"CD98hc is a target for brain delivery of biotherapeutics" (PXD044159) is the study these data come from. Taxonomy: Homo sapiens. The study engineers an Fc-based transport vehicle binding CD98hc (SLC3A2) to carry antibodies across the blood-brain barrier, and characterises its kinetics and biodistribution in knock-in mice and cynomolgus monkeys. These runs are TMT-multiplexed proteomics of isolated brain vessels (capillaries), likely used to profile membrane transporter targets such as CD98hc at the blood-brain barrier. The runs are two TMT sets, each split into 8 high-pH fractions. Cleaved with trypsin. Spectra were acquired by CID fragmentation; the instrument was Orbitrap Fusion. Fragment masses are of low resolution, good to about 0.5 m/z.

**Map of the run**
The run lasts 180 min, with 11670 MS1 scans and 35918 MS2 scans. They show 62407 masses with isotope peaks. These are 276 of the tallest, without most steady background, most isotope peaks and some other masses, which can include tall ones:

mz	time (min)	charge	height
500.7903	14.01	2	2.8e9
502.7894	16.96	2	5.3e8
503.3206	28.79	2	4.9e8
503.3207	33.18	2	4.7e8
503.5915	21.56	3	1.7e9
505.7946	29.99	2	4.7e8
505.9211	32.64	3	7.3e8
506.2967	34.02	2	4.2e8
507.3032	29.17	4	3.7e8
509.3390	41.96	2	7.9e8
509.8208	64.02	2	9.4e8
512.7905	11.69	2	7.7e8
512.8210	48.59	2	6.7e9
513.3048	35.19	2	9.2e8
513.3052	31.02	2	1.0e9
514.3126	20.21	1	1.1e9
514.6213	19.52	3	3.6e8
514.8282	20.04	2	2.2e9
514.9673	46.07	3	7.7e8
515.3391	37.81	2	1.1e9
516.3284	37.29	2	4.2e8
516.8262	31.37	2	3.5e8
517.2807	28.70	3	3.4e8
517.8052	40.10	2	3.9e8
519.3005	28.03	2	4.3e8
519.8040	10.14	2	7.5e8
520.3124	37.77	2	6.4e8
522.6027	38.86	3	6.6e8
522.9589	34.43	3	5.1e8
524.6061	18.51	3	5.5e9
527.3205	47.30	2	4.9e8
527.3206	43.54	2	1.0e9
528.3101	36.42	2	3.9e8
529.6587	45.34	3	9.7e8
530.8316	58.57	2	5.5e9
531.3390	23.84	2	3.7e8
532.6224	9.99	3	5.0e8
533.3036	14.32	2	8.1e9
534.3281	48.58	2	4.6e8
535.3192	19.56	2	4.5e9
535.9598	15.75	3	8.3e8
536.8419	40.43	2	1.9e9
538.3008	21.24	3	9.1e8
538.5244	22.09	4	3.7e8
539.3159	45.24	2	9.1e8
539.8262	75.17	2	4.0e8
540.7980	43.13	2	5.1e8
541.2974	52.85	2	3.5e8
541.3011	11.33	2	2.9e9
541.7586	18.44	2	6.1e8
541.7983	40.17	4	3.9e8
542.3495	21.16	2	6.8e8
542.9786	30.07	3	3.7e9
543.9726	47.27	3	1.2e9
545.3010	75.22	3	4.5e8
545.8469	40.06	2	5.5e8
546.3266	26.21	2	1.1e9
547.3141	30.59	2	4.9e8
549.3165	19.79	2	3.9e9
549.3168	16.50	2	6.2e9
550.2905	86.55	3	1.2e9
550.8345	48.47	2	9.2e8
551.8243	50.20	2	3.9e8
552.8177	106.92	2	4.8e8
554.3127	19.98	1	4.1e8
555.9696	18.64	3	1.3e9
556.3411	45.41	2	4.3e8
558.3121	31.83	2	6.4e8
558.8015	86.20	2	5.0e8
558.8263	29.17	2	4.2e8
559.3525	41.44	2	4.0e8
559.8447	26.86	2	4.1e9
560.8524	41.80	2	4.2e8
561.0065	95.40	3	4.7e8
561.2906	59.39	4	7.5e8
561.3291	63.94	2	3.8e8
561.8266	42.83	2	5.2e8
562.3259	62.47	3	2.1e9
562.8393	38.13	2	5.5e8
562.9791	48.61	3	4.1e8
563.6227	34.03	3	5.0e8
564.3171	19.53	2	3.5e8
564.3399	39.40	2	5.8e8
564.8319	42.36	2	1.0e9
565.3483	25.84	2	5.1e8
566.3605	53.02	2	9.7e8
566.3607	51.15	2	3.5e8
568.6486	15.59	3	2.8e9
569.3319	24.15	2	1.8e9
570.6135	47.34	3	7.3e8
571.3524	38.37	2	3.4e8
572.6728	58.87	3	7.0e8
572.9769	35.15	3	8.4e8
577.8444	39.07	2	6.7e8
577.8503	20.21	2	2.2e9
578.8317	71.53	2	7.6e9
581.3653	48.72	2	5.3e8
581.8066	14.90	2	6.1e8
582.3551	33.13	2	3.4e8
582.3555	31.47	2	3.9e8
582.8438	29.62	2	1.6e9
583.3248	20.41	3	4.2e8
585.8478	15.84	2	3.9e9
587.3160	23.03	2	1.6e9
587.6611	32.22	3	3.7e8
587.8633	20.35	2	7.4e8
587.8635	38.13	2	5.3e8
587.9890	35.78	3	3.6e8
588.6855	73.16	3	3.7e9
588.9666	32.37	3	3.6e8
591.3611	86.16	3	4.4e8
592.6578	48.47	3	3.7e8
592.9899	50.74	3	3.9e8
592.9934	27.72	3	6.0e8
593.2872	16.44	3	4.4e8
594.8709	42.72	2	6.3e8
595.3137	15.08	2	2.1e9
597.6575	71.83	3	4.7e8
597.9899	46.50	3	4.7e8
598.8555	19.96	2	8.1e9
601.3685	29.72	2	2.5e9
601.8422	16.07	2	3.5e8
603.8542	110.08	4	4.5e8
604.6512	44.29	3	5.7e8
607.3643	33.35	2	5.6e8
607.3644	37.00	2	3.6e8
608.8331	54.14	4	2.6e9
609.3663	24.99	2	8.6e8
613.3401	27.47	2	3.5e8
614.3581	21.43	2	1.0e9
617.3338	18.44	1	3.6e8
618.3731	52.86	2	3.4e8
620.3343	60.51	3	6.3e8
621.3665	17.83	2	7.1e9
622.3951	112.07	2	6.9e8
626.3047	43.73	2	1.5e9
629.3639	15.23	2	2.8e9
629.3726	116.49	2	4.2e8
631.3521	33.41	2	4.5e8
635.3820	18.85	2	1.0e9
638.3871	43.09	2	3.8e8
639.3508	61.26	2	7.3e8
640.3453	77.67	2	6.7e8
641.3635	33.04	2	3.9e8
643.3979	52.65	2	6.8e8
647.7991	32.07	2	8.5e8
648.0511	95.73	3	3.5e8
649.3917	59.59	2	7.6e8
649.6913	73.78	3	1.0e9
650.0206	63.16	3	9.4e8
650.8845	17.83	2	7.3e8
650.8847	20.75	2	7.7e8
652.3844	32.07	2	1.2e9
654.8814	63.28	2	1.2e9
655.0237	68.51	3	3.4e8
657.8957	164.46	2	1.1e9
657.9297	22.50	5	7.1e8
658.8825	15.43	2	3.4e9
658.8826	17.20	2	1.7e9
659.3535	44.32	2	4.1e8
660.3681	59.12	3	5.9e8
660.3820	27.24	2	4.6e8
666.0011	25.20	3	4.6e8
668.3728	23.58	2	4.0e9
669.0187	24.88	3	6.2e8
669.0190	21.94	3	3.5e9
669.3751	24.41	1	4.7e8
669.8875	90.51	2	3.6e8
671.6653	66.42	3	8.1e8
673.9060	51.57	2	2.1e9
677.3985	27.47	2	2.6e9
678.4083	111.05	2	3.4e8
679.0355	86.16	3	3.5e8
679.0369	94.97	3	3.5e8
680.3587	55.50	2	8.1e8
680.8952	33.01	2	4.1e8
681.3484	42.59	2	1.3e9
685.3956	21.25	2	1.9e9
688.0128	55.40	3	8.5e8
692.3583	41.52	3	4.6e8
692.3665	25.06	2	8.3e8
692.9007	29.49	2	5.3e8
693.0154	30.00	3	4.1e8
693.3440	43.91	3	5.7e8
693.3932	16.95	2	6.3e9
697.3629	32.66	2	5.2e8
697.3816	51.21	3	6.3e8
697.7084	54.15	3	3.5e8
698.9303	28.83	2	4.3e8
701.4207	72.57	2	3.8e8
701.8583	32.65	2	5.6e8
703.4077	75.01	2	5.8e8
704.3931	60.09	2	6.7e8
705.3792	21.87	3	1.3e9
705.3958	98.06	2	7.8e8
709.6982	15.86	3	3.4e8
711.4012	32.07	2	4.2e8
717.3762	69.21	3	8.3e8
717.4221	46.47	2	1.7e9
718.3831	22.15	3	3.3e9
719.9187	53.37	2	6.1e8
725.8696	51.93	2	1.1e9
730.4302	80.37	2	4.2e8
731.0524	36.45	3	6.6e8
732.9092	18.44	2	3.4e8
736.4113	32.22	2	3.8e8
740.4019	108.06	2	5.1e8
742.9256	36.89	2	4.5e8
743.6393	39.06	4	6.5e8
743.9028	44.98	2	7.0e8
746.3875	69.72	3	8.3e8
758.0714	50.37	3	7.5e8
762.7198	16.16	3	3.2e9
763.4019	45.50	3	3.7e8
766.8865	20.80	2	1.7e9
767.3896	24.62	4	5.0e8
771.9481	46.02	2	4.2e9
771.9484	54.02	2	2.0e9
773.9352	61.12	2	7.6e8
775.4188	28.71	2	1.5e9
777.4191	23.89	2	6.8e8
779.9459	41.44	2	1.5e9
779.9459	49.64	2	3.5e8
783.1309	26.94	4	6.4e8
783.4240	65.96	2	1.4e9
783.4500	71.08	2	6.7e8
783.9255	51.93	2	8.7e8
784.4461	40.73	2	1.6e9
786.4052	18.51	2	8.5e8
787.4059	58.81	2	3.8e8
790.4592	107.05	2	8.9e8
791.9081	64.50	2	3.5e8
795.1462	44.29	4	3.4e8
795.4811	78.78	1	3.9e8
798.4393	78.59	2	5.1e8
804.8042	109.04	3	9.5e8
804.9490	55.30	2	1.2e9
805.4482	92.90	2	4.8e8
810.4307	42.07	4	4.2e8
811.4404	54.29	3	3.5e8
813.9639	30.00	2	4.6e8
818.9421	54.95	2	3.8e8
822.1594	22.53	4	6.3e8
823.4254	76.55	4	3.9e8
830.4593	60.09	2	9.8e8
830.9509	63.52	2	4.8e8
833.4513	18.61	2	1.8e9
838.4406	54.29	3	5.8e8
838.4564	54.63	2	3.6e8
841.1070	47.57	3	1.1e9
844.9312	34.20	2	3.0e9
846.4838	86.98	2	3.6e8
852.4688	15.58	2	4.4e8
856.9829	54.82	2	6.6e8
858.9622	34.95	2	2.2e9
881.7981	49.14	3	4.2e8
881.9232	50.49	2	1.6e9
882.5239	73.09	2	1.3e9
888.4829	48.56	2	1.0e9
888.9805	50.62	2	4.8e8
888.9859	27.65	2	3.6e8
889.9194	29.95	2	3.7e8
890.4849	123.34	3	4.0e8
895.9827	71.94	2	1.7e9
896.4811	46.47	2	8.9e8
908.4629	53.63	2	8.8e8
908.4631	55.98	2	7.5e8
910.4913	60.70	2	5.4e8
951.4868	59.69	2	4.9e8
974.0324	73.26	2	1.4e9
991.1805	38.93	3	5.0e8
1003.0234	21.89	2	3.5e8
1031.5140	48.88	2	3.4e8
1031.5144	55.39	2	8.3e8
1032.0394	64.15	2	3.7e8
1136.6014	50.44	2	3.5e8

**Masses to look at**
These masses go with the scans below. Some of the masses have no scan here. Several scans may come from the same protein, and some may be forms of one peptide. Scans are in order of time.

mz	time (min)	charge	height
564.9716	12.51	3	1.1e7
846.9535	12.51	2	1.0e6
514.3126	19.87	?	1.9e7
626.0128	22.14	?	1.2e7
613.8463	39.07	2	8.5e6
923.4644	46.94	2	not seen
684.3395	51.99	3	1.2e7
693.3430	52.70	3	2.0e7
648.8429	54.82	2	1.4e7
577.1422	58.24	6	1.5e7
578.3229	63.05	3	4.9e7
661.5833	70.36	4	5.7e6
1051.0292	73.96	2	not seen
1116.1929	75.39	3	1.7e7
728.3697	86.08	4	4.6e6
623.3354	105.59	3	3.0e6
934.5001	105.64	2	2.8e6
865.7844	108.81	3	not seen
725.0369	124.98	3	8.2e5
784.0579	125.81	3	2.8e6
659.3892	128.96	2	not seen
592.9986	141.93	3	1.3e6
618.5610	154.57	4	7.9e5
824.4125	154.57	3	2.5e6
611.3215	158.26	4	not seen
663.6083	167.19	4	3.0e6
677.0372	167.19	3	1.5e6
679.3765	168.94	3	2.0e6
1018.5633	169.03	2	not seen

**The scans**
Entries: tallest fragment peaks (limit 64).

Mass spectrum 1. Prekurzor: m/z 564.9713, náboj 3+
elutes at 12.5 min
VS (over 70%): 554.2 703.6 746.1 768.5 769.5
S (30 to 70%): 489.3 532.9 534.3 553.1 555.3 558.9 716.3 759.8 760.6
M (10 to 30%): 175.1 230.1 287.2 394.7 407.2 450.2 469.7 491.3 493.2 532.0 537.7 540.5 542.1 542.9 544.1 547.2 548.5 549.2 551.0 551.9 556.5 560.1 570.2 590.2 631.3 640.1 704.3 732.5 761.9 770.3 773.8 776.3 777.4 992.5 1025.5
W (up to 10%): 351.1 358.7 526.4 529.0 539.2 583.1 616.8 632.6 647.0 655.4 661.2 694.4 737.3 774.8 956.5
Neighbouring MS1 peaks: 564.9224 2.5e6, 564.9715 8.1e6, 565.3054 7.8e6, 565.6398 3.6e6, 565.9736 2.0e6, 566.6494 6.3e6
Hits: {"[TMT6plex]-GPP[Oxidation]GPP[Oxidation]GRP[Oxidation]GNSGIR": "possible"}
Annotation: y_1 (175.1), b_1 (287.2), y_7²⁺ (358.7), y_14³⁺ (469.7), b_8²⁺ (489.3), a_4 (526.4), b_4 (554.2), b_4 iso1 (555.3), p-H2O³⁺ (558.9), y_11²⁺ (570.2), b_11²⁺ (631.3), y_13²⁺ (655.4), b_13²⁺ (703.6), y_7 (716.3), b_14²⁺ (759.8)

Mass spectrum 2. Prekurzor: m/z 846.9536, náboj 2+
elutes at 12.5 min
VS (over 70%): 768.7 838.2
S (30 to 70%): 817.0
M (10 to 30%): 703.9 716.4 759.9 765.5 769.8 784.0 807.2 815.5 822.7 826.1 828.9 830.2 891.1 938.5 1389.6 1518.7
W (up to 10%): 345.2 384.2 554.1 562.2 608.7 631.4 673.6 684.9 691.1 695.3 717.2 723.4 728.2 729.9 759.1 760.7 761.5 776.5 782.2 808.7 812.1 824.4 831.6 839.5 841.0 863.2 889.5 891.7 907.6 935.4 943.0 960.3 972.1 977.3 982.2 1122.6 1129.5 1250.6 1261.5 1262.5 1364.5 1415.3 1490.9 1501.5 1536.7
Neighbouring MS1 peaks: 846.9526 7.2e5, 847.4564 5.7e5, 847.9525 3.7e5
Hits: {"[TMT6plex]-GPP[Oxidation]GPP[Oxidation]GRP[Oxidation]GNSGIR": "likely"}
Annotation: y_3 (345.2), b_2 (384.2), y_14²⁺ (703.9), y_7 (716.4), b_14²⁺ (759.9), p-H2O²⁺ (838.2), b_8 (977.3), y_11-NH3 (1122.6), b_10-H2O (1129.5), b_11 (1261.5), b_11 iso1 (1262.5), y_14-NH3 (1389.6), b_14 (1518.7)

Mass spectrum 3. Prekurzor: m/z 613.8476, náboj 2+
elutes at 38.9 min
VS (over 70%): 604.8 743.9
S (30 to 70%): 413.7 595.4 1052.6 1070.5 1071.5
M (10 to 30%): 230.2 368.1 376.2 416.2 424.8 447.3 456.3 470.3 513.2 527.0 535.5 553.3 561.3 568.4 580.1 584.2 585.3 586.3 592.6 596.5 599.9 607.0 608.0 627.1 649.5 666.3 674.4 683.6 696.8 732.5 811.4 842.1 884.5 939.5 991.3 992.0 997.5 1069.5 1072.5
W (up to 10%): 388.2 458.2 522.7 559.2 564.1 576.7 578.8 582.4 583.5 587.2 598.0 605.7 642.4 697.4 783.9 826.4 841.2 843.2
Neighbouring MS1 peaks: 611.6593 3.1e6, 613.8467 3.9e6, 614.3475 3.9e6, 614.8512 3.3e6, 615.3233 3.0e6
Hits: {"[TMT6plex]-GEHIC[Carbamidomethyl]LIR": "confident"}
Annotation: a_2 (388.2), b_5²⁺ (413.7), b_2 (416.2), b_3 (553.3), y_4 (561.3), p-H2O²⁺ (604.8), b_4 (666.3), y_5 (674.4), y_6 (811.4), b_5 (826.4), b_6 (939.5), b_7 (1052.6)

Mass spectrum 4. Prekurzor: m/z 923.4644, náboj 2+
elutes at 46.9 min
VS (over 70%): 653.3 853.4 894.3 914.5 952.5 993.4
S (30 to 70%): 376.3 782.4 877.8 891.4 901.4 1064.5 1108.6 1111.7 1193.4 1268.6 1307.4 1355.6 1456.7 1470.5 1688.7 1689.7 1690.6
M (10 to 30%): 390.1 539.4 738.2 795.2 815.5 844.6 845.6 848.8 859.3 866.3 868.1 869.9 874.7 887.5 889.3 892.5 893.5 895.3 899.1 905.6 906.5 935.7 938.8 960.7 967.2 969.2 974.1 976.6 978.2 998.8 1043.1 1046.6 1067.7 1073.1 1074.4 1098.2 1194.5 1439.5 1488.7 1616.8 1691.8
Hits: {"[TMT6plex]-C[Carbamidomethyl]TSC[Carbamidomethyl]GVVAENYK[TMT6plex]": "confident"}
Annotation: y_1 (376.3), b_1 (390.1), y_2 (539.4), y_3 (653.3), b_4 (738.2), y_4 (782.4), b_5 (795.2), y_5 (853.4), a_6 (866.3), b_6 (894.3), b_6 iso1 (895.3), p-H2O²⁺ (914.5), y_6 (952.5), b_7 (993.4), b_8 (1064.5), y_8 (1108.6), b_9 (1193.4), b_9 iso1 (1194.5), y_9 (1268.6), b_10 (1307.4), y_10 (1355.6), y_11 (1456.7), b_11 (1470.5)

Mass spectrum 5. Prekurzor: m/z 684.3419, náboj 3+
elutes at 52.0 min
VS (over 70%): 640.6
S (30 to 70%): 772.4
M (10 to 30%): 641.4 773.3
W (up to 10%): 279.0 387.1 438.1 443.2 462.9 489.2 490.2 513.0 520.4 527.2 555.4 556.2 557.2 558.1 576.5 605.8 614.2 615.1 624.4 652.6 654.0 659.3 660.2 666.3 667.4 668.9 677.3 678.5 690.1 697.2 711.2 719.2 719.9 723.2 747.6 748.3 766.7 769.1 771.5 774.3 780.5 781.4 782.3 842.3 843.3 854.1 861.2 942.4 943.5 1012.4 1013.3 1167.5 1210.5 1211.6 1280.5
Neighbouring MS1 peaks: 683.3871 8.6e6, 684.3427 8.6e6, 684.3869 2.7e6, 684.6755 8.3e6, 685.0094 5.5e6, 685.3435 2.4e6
Hits: {"[TMT6plex]-TGTP[Oxidation]GLP[Oxidation]GPP[Oxidation]GPMGPP[Oxidation]GDR": "likely"}
Annotation: b_3 (489.2), b_3 iso1 (490.2), b_9²⁺ (520.4), y_11²⁺ (555.4), y_5 (557.2), y_5 iso1 (558.1), y_6 (614.2), y_6 iso1 (615.1), y_13²⁺ (640.6), b_12²⁺ (654.0), b_5 (659.3), b_5 iso1 (660.2), p-H2O³⁺ (678.5), b_14²⁺ (748.3), b_6 (772.4), b_6 iso1 (773.3), y_16²⁺ (782.3), b_8 (942.4), b_8 iso1 (943.5), y_10 (1012.4)

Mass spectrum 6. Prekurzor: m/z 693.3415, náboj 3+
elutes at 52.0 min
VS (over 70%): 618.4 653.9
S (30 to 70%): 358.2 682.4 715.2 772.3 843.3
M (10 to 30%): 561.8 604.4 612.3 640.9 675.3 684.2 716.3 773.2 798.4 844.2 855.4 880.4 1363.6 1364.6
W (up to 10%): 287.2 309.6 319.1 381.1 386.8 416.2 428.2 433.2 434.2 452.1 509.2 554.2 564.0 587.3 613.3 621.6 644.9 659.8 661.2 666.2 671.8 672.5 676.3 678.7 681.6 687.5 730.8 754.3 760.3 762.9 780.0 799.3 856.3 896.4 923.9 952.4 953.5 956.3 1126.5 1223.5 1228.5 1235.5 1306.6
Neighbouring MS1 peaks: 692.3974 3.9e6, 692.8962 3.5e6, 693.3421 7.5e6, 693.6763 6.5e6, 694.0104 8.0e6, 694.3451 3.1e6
Hits: unassigned

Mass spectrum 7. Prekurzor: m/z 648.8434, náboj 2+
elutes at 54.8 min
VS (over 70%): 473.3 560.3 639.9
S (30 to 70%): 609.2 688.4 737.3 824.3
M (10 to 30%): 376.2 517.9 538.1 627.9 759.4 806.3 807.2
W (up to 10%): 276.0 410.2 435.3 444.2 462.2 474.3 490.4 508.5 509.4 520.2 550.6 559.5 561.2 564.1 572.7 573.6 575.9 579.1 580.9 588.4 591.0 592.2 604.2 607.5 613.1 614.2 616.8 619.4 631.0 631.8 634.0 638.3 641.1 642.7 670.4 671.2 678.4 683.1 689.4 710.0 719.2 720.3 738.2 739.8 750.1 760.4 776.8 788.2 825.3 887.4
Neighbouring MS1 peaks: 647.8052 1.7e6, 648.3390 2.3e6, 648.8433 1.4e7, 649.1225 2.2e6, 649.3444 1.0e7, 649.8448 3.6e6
Hits: {"FDFQAQSPK[TMT6plex]": "confident"}
Annotation: y_1 (376.2), b_3 (410.2), y_2 (473.3), y_2 iso1 (474.3), y_7²⁺ (517.9), b_4-H2O (520.2), b_4 (538.1), y_3 (560.3), y_3 iso1 (561.2), b_5-NH3 (592.2), b_5 (609.2), p-H2O²⁺ (639.9), y_4-H2O (670.4), y_4 (688.4), y_4 iso1 (689.4), b_6-H2O (719.2), b_6-NH3 (720.3), b_6 (737.3), b_6 iso1 (738.2), y_5 (759.4), y_5 iso1 (760.4), b_7-H2O (806.3), b_7-NH3 (807.2), b_7 (824.3), b_7 iso1 (825.3), y_6 (887.4)

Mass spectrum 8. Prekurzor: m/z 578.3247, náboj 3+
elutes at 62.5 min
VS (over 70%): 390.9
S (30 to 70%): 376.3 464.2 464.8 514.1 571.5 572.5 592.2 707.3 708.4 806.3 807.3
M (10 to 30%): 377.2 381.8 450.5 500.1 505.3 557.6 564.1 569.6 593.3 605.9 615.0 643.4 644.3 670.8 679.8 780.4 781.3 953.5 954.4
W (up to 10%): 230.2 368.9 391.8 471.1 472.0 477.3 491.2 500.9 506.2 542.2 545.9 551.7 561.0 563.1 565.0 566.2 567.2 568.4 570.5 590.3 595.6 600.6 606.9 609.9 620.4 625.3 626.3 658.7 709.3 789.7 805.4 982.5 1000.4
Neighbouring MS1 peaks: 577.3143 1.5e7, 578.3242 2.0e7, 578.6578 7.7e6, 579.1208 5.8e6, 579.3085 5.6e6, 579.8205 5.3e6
Hits: {"[TMT6plex]-AGIATHFVDSEK[TMT6plex]": "confident"}
Annotation: y_1 (376.3), b_6-H2O²⁺ (381.8), b_6²⁺ (390.9), b_7²⁺ (464.2), y_6²⁺ (477.3), y_2 (505.3), b_8²⁺ (514.1), b_4 (542.2), y_7²⁺ (545.9), b_9²⁺ (571.5), p-H2O³⁺ (572.5), y_3 (592.2), y_3 iso1 (593.3), b_10-H2O²⁺ (605.9), b_10²⁺ (615.0), b_5-H2O (625.3), b_5 (643.4), b_5 iso1 (644.3), y_4 (707.3), b_6 (780.4), y_5 (806.3), y_6 (953.5)

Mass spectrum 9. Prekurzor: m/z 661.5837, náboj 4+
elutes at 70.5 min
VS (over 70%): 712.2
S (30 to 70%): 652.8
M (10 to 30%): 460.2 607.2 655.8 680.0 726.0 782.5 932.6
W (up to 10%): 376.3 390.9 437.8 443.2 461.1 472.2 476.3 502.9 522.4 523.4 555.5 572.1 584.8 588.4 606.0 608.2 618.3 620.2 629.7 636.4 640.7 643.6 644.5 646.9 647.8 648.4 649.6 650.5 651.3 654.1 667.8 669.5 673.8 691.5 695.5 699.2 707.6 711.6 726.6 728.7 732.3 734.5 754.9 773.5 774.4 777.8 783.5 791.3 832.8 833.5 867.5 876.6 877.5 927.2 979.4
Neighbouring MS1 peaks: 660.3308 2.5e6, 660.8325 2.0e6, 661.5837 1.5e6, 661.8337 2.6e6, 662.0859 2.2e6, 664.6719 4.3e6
Hits: {"[TMT6plex]-VYDPSTSTLNVRWDHAEGNPR": "probable"}
Annotation: y_4 (443.2), y_5 (572.1), b_3 (607.2), b_3 iso1 (608.2), y_18³⁺ (680.0), y_19-H2O³⁺ (712.2), y_12²⁺ (726.0), y_13²⁺ (782.5), b_5 (791.3), y_15²⁺ (876.6), b_14²⁺ (932.6), b_7 (979.4)

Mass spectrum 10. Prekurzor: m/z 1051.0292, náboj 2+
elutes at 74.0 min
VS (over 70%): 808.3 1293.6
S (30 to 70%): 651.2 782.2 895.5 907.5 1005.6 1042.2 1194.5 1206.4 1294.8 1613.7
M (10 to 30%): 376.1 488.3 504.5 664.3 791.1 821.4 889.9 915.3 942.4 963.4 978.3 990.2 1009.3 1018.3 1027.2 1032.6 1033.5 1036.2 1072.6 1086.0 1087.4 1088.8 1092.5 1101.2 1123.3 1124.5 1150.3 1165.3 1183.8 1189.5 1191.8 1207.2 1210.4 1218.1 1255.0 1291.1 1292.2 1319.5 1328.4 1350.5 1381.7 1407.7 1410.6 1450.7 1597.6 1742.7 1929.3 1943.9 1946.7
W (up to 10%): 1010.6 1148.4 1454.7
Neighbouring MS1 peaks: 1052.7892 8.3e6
Hits: {"[TMT6plex]-EEYMLNNAVGSC[Carbamidomethyl]QK[TMT6plex]": "confident"}
Annotation: y_1 (376.1), b_2 (488.3), b_3 (651.2), y_3 (664.3), b_4 (782.2), y_5 (808.3), b_5 (895.5), y_6 (907.5), y_7 (978.3), b_6 (1009.3), p-H2O²⁺ (1042.2), y_8 (1092.5), b_7 (1123.3), b_7 iso1 (1124.5), y_9-NH3 (1189.5), b_8 (1194.5), y_9 (1206.4), y_9 iso1 (1207.2), b_9 (1293.6), b_9 iso1 (1294.8), y_10 (1319.5), b_10 (1350.5), y_11 (1450.7), b_12 (1597.6), y_12 (1613.7), y_13 (1742.7)

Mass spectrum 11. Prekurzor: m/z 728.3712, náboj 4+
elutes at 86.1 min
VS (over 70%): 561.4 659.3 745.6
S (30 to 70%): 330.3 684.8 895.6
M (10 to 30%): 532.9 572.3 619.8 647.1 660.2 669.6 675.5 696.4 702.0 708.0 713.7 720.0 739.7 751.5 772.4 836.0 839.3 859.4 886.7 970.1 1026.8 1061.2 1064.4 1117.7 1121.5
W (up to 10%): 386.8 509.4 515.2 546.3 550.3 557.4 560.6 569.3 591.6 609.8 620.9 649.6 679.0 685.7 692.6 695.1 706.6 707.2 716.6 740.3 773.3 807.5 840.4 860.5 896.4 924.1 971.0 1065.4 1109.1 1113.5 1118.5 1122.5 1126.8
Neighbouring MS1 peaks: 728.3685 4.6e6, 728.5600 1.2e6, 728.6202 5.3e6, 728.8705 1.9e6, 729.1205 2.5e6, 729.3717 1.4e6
Hits: {"[TMT6plex]-GDIGPP[Oxidation]GPQGPP[Oxidation]GPQGPNGLSIP[Oxidation]GEQGR": "likely"}
Annotation: y_6²⁺ (330.3), y_7²⁺ (386.8), b_3 (515.2), y_5 (546.3), b_10²⁺ (561.4), b_4 (572.3), y_6 (659.3), y_6 iso1 (660.2), y_7 (772.4), y_7 iso1 (773.3), b_15²⁺ (807.5), b_16²⁺ (836.0), b_7 (839.3), b_7 iso1 (840.4), y_8 (859.4), y_8 iso1 (860.5), y_18²⁺ (895.6), y_19²⁺ (924.1), b_19²⁺ (970.1), b_20²⁺ (1026.8), b_9 (1064.4), b_9 iso1 (1065.4), b_22-H2O²⁺ (1117.7), b_10 or y_23²⁺ (1121.5)

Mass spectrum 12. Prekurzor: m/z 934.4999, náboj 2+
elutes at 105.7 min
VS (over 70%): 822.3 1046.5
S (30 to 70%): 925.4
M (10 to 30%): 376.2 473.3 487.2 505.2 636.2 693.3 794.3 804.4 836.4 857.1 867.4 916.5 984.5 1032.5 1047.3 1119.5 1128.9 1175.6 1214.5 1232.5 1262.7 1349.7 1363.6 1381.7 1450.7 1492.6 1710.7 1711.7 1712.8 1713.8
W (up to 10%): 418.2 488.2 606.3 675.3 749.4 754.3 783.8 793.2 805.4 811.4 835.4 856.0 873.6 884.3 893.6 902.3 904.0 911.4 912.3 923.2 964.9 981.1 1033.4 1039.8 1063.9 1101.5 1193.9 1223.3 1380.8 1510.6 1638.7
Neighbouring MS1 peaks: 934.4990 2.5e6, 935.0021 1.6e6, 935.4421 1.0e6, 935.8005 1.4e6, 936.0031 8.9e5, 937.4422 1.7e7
Hits: {"[TMT6plex]-GMTSSEPISIMEK[TMT6plex]": "confident"}
Annotation: y_1 (376.2), b_2 (418.2), y_2-H2O (487.2), y_2 (505.2), b_4 (606.3), y_3 (636.2), b_5 (693.3), y_4 (749.4), a_6 (794.3), b_6-H2O (804.4), b_6-H2O iso1 (805.4), b_6 (822.3), y_5 (836.4), p-H2O²⁺ (925.4), b_8 (1032.5), b_8 iso1 (1033.4), y_7 (1046.5), b_9-H2O (1101.5), b_9 (1119.5), y_8 (1175.6), b_10-H2O (1214.5), b_10 (1232.5), y_9 (1262.7), y_10 (1349.7), b_11 (1363.6), y_11 (1450.7), b_12 (1492.6)

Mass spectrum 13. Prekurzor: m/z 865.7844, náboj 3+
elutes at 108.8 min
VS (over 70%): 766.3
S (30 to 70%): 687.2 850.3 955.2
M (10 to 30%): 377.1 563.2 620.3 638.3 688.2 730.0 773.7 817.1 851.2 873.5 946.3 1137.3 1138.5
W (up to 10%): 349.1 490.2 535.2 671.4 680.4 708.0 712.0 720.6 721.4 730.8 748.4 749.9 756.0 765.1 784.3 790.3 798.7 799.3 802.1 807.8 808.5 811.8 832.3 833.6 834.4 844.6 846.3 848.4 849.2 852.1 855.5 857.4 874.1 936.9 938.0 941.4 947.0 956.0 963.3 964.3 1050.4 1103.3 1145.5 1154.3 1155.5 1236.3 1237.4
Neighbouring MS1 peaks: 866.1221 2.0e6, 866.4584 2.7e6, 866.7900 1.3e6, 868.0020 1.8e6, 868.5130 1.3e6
Hits: {"LK[TMT6plex]PDTPYTITVSSLYPDGEGGR": "probable"}
Annotation: b_10²⁺ (680.4), y_7 (687.2), y_7 iso1 (688.2), b_11²⁺ (730.0), b_5-H2O (766.3), b_12²⁺ (773.7), b_13²⁺ (817.1), y_8-H2O (832.3), y_8 (850.3), y_8 iso1 (851.2), b_14²⁺ (873.5), b_15²⁺ (955.2), y_9 (963.3), y_9 iso1 (964.3), y_10 (1050.4), y_11 (1137.3)

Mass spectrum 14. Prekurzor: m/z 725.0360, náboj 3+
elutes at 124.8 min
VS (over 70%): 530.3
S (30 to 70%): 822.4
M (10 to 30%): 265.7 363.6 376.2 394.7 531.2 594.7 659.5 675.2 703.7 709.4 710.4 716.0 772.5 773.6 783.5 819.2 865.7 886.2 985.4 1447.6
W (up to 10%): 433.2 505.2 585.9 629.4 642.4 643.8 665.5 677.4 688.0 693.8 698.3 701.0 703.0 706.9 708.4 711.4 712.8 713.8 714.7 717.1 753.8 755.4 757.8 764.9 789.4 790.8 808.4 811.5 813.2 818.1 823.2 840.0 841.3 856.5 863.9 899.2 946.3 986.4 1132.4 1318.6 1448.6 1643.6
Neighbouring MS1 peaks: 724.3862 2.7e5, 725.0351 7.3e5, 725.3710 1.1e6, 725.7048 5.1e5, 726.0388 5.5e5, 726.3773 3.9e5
Hits: {"DVTHSTMNVFWEPVPGK[TMT6plex]": "confident"}
Annotation: y_3²⁺ (265.7), y_5²⁺ (363.6), y_1 (376.2), y_2 (433.2), y_3 (530.3), y_3 iso1 (531.2), y_8-H2O²⁺ (585.9), y_8²⁺ (594.7), y_4 (629.4), y_5-H2O (708.4), y_5-NH3 (709.4), y_11-H2O²⁺ (757.8), y_12-H2O²⁺ (808.4), b_14²⁺ (822.4), b_8 (886.2), b_16²⁺ (899.2), b_9 (985.4), b_9 iso1 (986.4), b_10 (1132.4), b_11 (1318.6), b_12 (1447.6), b_12 iso1 (1448.6), b_14 (1643.6)

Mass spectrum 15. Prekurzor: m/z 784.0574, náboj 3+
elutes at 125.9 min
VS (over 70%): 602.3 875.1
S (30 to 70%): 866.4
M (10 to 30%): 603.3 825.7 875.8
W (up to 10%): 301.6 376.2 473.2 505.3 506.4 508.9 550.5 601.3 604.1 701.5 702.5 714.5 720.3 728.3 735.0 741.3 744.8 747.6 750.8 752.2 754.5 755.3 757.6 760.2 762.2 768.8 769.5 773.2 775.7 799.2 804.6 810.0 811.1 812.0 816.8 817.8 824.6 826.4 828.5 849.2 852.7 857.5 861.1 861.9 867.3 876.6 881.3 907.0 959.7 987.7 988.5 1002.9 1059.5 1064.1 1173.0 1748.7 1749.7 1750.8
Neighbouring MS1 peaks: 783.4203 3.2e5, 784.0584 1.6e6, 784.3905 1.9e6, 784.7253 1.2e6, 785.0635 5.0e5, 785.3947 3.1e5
Hits: {"FHMVDGNVSGEFTDLVPEK[TMT6plex]": "confident"}
Annotation: y_3²⁺ (301.6), y_1 (376.2), y_2 (505.3), y_3 (602.3), y_3 iso1 (603.3), y_4 (701.5), y_4 iso1 (702.5), y_18³⁺ (735.0), b_14²⁺ (768.8), y_12²⁺ (775.7), b_15-NH3²⁺ or b_15-H2O²⁺ (816.8), b_15²⁺ (825.7), y_14²⁺ (861.1), b_16-H2O²⁺ or b_16-NH3²⁺ (866.4), b_16²⁺ (875.1), b_16 (1748.7)

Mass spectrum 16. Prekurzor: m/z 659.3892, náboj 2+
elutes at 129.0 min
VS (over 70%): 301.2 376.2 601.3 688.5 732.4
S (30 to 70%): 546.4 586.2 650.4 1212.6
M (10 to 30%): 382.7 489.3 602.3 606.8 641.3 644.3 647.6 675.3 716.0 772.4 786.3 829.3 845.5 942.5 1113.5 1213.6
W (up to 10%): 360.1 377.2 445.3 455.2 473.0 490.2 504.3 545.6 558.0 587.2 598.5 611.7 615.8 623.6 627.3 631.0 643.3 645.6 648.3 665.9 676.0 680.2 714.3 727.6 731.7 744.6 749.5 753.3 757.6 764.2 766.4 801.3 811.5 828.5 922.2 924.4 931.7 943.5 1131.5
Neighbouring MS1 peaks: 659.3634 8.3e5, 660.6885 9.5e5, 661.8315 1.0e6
Hits: {"LMDLLGEGLK[TMT6plex]": "confident"}
Annotation: b_3 (360.1), y_1 (376.2), y_1 iso1 (377.2), a_4 (445.3), b_4-H2O (455.2), y_2 (489.3), y_2 iso1 (490.2), y_3 (546.4), b_5 (586.2), b_5 iso1 (587.2), b_6 (643.3), p-H2O²⁺ (650.4), y_4 (675.3), y_5 (732.4), b_7 (772.4), a_8 (801.3), b_8-H2O (811.5), y_6-NH3 (828.5), b_8 (829.3), y_6 (845.5), b_9-H2O (924.4), b_9 (942.5), b_9 iso1 (943.5)

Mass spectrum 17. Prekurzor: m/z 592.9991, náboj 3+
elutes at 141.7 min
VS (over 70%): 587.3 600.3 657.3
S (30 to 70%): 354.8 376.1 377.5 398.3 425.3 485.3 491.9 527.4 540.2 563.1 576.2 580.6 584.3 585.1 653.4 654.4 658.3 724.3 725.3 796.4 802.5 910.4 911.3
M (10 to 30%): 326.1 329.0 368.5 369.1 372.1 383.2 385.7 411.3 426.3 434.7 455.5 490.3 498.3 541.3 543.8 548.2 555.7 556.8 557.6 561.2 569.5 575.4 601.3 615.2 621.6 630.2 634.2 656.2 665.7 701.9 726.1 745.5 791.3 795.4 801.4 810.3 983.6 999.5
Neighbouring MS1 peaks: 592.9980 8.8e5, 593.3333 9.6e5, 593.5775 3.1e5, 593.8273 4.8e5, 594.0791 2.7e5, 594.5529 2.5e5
Hits: {"[TMT6plex]-AALDGPLDAALDHLR": "confident"}
Annotation: y_7²⁺ (398.3), y_3 (425.3), b_7²⁺ (434.7), b_3 (485.3), b_8²⁺ (491.9), b_9²⁺ (527.4), y_4 (540.2), y_4 iso1 (541.3), y_10²⁺ (561.2), b_10²⁺ (563.1), b_4 (600.3), b_4 iso1 (601.3), y_5 (653.4), b_5 (657.3), b_5 iso1 (658.3), y_6 (724.3), b_13²⁺ (745.5), y_7 (795.4), y_8 (910.4)

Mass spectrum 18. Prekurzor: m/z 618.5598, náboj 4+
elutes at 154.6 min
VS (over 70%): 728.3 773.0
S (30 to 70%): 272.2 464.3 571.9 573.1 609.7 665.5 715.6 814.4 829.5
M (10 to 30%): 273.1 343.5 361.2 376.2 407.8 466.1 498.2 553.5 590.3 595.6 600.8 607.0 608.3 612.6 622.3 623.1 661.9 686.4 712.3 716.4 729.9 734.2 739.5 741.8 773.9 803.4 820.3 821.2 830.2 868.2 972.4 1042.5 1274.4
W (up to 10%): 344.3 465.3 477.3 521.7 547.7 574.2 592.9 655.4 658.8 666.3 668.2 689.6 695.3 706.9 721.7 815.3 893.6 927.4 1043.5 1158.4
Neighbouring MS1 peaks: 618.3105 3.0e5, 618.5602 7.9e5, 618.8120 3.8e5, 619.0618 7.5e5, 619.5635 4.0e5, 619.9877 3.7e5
Hits: {"[TMT6plex]-MPDLQLDWTFEEPPRDPR": "confident"}
Annotation: y_2 (272.2), b_1 (361.2), b_6²⁺ (464.3), y_11³⁺ (477.3), y_8²⁺ (498.2), y_13³⁺ (553.5), y_9²⁺ (571.9), y_10²⁺ or y_5-H2O (622.3), b_9²⁺ (665.5), b_4-H2O (668.2), b_4 (686.4), y_11²⁺ (715.6), b_10-H2O²⁺ (729.9), y_12²⁺ (773.0), b_11²⁺ (803.4), b_5 (814.4), b_5 iso1 (815.3), y_13²⁺ (829.5), b_12²⁺ (868.2), y_14²⁺ (893.6), b_6 (927.4), b_7 (1042.5), b_7 iso1 (1043.5)

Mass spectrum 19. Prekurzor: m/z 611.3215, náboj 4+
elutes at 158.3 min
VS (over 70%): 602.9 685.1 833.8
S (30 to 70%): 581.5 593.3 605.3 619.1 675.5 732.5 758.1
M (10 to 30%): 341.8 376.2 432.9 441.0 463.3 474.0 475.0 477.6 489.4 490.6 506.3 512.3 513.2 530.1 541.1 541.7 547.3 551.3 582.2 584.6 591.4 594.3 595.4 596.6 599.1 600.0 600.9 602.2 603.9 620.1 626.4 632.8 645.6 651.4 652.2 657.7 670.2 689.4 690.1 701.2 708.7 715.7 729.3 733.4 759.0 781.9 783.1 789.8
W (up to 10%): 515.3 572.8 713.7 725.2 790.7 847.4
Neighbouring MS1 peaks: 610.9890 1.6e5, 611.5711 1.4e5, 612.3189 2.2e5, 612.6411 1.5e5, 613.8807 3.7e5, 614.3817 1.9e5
Hits: {"[TMT6plex]-LAVTSYNDIQDLMDSGNK[TMT6plex]": "confident"}
Annotation: y_1 (376.2), y_3 (547.3), y_9²⁺ (619.1), y_10²⁺ (675.5), b_12²⁺ (781.9), y_12²⁺ (789.8)

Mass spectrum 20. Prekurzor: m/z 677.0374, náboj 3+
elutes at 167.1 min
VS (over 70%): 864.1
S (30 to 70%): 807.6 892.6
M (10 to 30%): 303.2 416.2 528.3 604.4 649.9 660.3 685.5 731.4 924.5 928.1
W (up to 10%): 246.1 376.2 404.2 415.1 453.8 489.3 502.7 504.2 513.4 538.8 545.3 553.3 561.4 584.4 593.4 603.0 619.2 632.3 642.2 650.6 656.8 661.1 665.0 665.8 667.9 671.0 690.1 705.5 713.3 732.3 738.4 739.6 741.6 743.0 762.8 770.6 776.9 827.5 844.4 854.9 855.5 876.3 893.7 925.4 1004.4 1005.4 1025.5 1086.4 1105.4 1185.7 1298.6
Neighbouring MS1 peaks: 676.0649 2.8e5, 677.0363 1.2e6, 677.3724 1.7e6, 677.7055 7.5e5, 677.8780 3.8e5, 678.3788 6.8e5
Hits: {"[TMT6plex]-GQLPISVTC[Carbamidomethyl]IADEIGAR": "confident"}
Annotation: y_2 (246.1), y_3 (303.2), y_4 (416.2), y_9²⁺ (502.7), b_8²⁺ (513.4), b_3 (528.3), y_5 (545.3), y_10²⁺ (553.3), b_9-H2O²⁺ (584.4), b_9²⁺ (593.4), y_11²⁺ (603.0), y_6-H2O (642.2), b_10²⁺ (649.9), y_6 (660.3), y_6 iso1 (661.1), b_11²⁺ (685.5), y_7-H2O (713.3), y_7 (731.4), y_7 iso1 (732.3), b_5 (738.4), b_13²⁺ (807.6), y_8 (844.4), b_14-H2O²⁺ (854.9), b_14²⁺ (864.1), b_15²⁺ (892.6), b_7 (924.5), b_7 iso1 (925.4), b_16²⁺ (928.1), y_9 (1004.4), y_9 iso1 (1005.4), b_8 (1025.5), y_10 (1105.4), b_9 (1185.7)

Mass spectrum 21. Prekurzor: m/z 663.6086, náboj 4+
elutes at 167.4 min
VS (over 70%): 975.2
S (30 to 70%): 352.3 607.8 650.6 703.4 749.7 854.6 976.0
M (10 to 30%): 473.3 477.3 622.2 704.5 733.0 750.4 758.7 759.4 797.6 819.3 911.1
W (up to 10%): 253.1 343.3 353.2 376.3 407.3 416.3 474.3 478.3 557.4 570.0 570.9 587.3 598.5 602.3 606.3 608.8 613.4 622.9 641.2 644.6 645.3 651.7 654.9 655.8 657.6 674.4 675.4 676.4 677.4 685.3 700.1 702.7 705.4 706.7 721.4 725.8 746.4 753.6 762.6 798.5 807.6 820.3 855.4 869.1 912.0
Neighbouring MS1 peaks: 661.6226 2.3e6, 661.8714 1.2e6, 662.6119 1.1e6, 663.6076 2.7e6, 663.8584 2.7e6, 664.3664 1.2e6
Hits: {"[TMT6plex]-NLPEDAIHTMIENLQPETK[TMT6plex]": "confident"}
Annotation: y_4²⁺ (352.3), y_1 (376.3), y_2 (477.3), y_2 iso1 (478.3), y_3 (606.3), b_10²⁺ (676.4), y_4 (703.4), y_4 iso1 (704.5), b_11²⁺ (733.0), b_12²⁺ (797.6), b_13²⁺ (854.6), b_14²⁺ (911.1), b_15²⁺ (975.2)

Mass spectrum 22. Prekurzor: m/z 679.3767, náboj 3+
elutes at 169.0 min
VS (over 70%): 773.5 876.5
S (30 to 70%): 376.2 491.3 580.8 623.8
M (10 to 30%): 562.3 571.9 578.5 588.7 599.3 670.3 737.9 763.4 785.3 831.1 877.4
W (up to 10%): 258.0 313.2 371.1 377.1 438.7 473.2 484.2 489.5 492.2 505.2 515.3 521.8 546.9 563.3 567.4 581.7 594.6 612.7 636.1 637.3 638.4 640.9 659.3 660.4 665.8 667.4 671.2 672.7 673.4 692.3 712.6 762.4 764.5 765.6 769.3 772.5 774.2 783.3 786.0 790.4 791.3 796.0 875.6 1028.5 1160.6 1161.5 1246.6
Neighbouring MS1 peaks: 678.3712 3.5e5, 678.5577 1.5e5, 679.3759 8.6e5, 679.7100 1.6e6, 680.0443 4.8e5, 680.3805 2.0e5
Hits: {"[TMT6plex]-EYGIALPC[Carbamidomethyl]LLDADK[TMT6plex]": "confident"}
Annotation: y_1 (376.2), y_1 iso1 (377.1), y_2-H2O (473.2), y_2 (491.3), y_2 iso1 (492.2), y_3 (562.3), y_3 iso1 (563.3), b_8²⁺ (567.4), y_8-H2O²⁺ (571.9), y_8²⁺ (580.8), b_9²⁺ (623.8), y_9²⁺ (637.3), y_4-H2O (659.3), b_4 (692.3), b_11²⁺ (737.9), b_5 (763.4), b_5 iso1 (764.5), b_12²⁺ (773.5), y_5 (790.4), y_5 iso1 (791.3), b_13²⁺ or y_13-NH3²⁺ (831.1), b_6 (876.5), b_6 iso1 (877.4), y_8 (1160.6), y_8 iso1 (1161.5), b_9 (1246.6)

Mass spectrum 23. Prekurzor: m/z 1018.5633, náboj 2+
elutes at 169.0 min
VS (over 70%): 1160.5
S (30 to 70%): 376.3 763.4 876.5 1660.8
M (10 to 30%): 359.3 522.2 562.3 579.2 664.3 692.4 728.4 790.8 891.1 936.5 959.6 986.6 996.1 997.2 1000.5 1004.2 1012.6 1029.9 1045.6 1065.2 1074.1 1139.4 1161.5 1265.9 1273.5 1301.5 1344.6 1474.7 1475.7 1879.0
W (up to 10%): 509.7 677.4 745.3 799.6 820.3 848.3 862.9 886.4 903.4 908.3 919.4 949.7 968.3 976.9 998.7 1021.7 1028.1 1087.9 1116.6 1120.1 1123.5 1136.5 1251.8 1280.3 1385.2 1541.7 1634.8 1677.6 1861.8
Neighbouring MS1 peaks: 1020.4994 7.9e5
Same neutral mass as scan 22, at another charge and at about the same time. Shared peaks include scan 22's b_4, b_5, b_6, y_1, y_3 and y_8.
Hits: {"[TMT6plex]-EYGIALPC[Carbamidomethyl]LLDADK[TMT6plex]": "confident"}
Annotation: b_1 (359.3), y_1 (376.3), b_2 (522.2), y_3 (562.3), b_3 (579.2), a_4 (664.3), y_4 (677.4), b_4 (692.4), b_5-H2O (745.3), b_5 (763.4), b_6 (876.5), y_6-NH3 (886.4), y_6 (903.4), y_7-H2O (1045.6), b_8-NH3 (1116.6), y_8 (1160.5), y_8 iso1 (1161.5), y_10 (1344.6), b_11 (1474.7), b_11 iso1 (1475.7), b_13 (1660.8)

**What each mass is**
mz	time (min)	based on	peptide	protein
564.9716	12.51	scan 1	[TMT6plex]-GPP[Oxidation]GPP[Oxidation]GRP[Oxidation]GNSGIR (uncertain)	COL12A1, if the peptide is right
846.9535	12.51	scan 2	[TMT6plex]-GPP[Oxidation]GPP[Oxidation]GRP[Oxidation]GNSGIR (uncertain)	COL12A1, if the peptide is right
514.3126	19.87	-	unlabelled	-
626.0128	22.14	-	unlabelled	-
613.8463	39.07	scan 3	[TMT6plex]-GEHIC[Carbamidomethyl]LIR	SORBS3
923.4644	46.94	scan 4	[TMT6plex]-C[Carbamidomethyl]TSC[Carbamidomethyl]GVVAENYK[TMT6plex]	SIRT5
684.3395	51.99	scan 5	[TMT6plex]-TGTP[Oxidation]GLP[Oxidation]GPP[Oxidation]GPMGPP[Oxidation]GDR (uncertain)	COL12A1, if the peptide is right
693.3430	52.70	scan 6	unlabelled	-
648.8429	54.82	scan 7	FDFQAQSPK[TMT6plex]	SORBS3
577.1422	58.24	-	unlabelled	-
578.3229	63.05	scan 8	[TMT6plex]-AGIATHFVDSEK[TMT6plex]	HIBCH
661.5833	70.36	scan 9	[TMT6plex]-VYDPSTSTLNVRWDHAEGNPR	COL12A1
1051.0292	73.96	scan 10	[TMT6plex]-EEYMLNNAVGSC[Carbamidomethyl]QK[TMT6plex]	HIBCH
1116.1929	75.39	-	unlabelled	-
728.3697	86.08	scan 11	[TMT6plex]-GDIGPP[Oxidation]GPQGPP[Oxidation]GPQGPNGLSIP[Oxidation]GEQGR (uncertain)	COL12A1, if the peptide is right
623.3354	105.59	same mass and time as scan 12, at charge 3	[TMT6plex]-GMTSSEPISIMEK[TMT6plex]	COL12A1
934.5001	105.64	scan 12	[TMT6plex]-GMTSSEPISIMEK[TMT6plex]	COL12A1
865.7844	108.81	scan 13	LK[TMT6plex]PDTPYTITVSSLYPDGEGGR	COL12A1
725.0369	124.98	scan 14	DVTHSTMNVFWEPVPGK[TMT6plex]	COL12A1
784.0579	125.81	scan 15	FHMVDGNVSGEFTDLVPEK[TMT6plex]	AHSA1
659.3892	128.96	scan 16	LMDLLGEGLK[TMT6plex]	RARS1
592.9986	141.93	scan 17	[TMT6plex]-AALDGPLDAALDHLR	KIF1A
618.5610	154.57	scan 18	[TMT6plex]-MPDLQLDWTFEEPPRDPR	SORBS3
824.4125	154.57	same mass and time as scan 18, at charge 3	[TMT6plex]-MPDLQLDWTFEEPPRDPR	SORBS3
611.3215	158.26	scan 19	[TMT6plex]-LAVTSYNDIQDLMDSGNK[TMT6plex]	KIF1A
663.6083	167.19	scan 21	[TMT6plex]-NLPEDAIHTMIENLQPETK[TMT6plex]	COL12A1
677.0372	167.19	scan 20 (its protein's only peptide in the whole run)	[TMT6plex]-GQLPISVTC[Carbamidomethyl]IADEIGAR	CLEC14A (rests on one peptide)
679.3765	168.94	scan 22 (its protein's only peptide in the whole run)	[TMT6plex]-EYGIALPC[Carbamidomethyl]LLDADK[TMT6plex]	NUB1 (rests on one peptide)
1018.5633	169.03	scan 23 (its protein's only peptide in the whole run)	[TMT6plex]-EYGIALPC[Carbamidomethyl]LLDADK[TMT6plex]	NUB1 (rests on one peptide)

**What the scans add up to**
- Scans 3, 7 and 18: 3 peptides of Vinexin (SORBS3, O60504). These scans cover residues 158-175, 389-397 and 478-485 of its 671 residues.
- Scans 8 and 10: 2 peptides of 3-hydroxyisobutyryl-CoA hydrolase, mitochondrial (HIBCH, Q6NVY1). These scans cover residues 120-133 and 210-221 of its 386 residues.
- Scans 9, 12, 13, 14 and 21: 5 peptides of Collagen alpha-1(XII) chain (COL12A1, Q99715). These scans cover residues 409-421, 952-970, 1576-1592, 1813-1834 and 1852-1872 of its 3063 residues. Scans 1, 2, 5 and 11 may belong here too.
- Scans 17 and 19: 2 peptides of Kinesin-like protein KIF1A (KIF1A, Q12756). These scans cover residues 184-201 and 981-995 of its 1690 residues.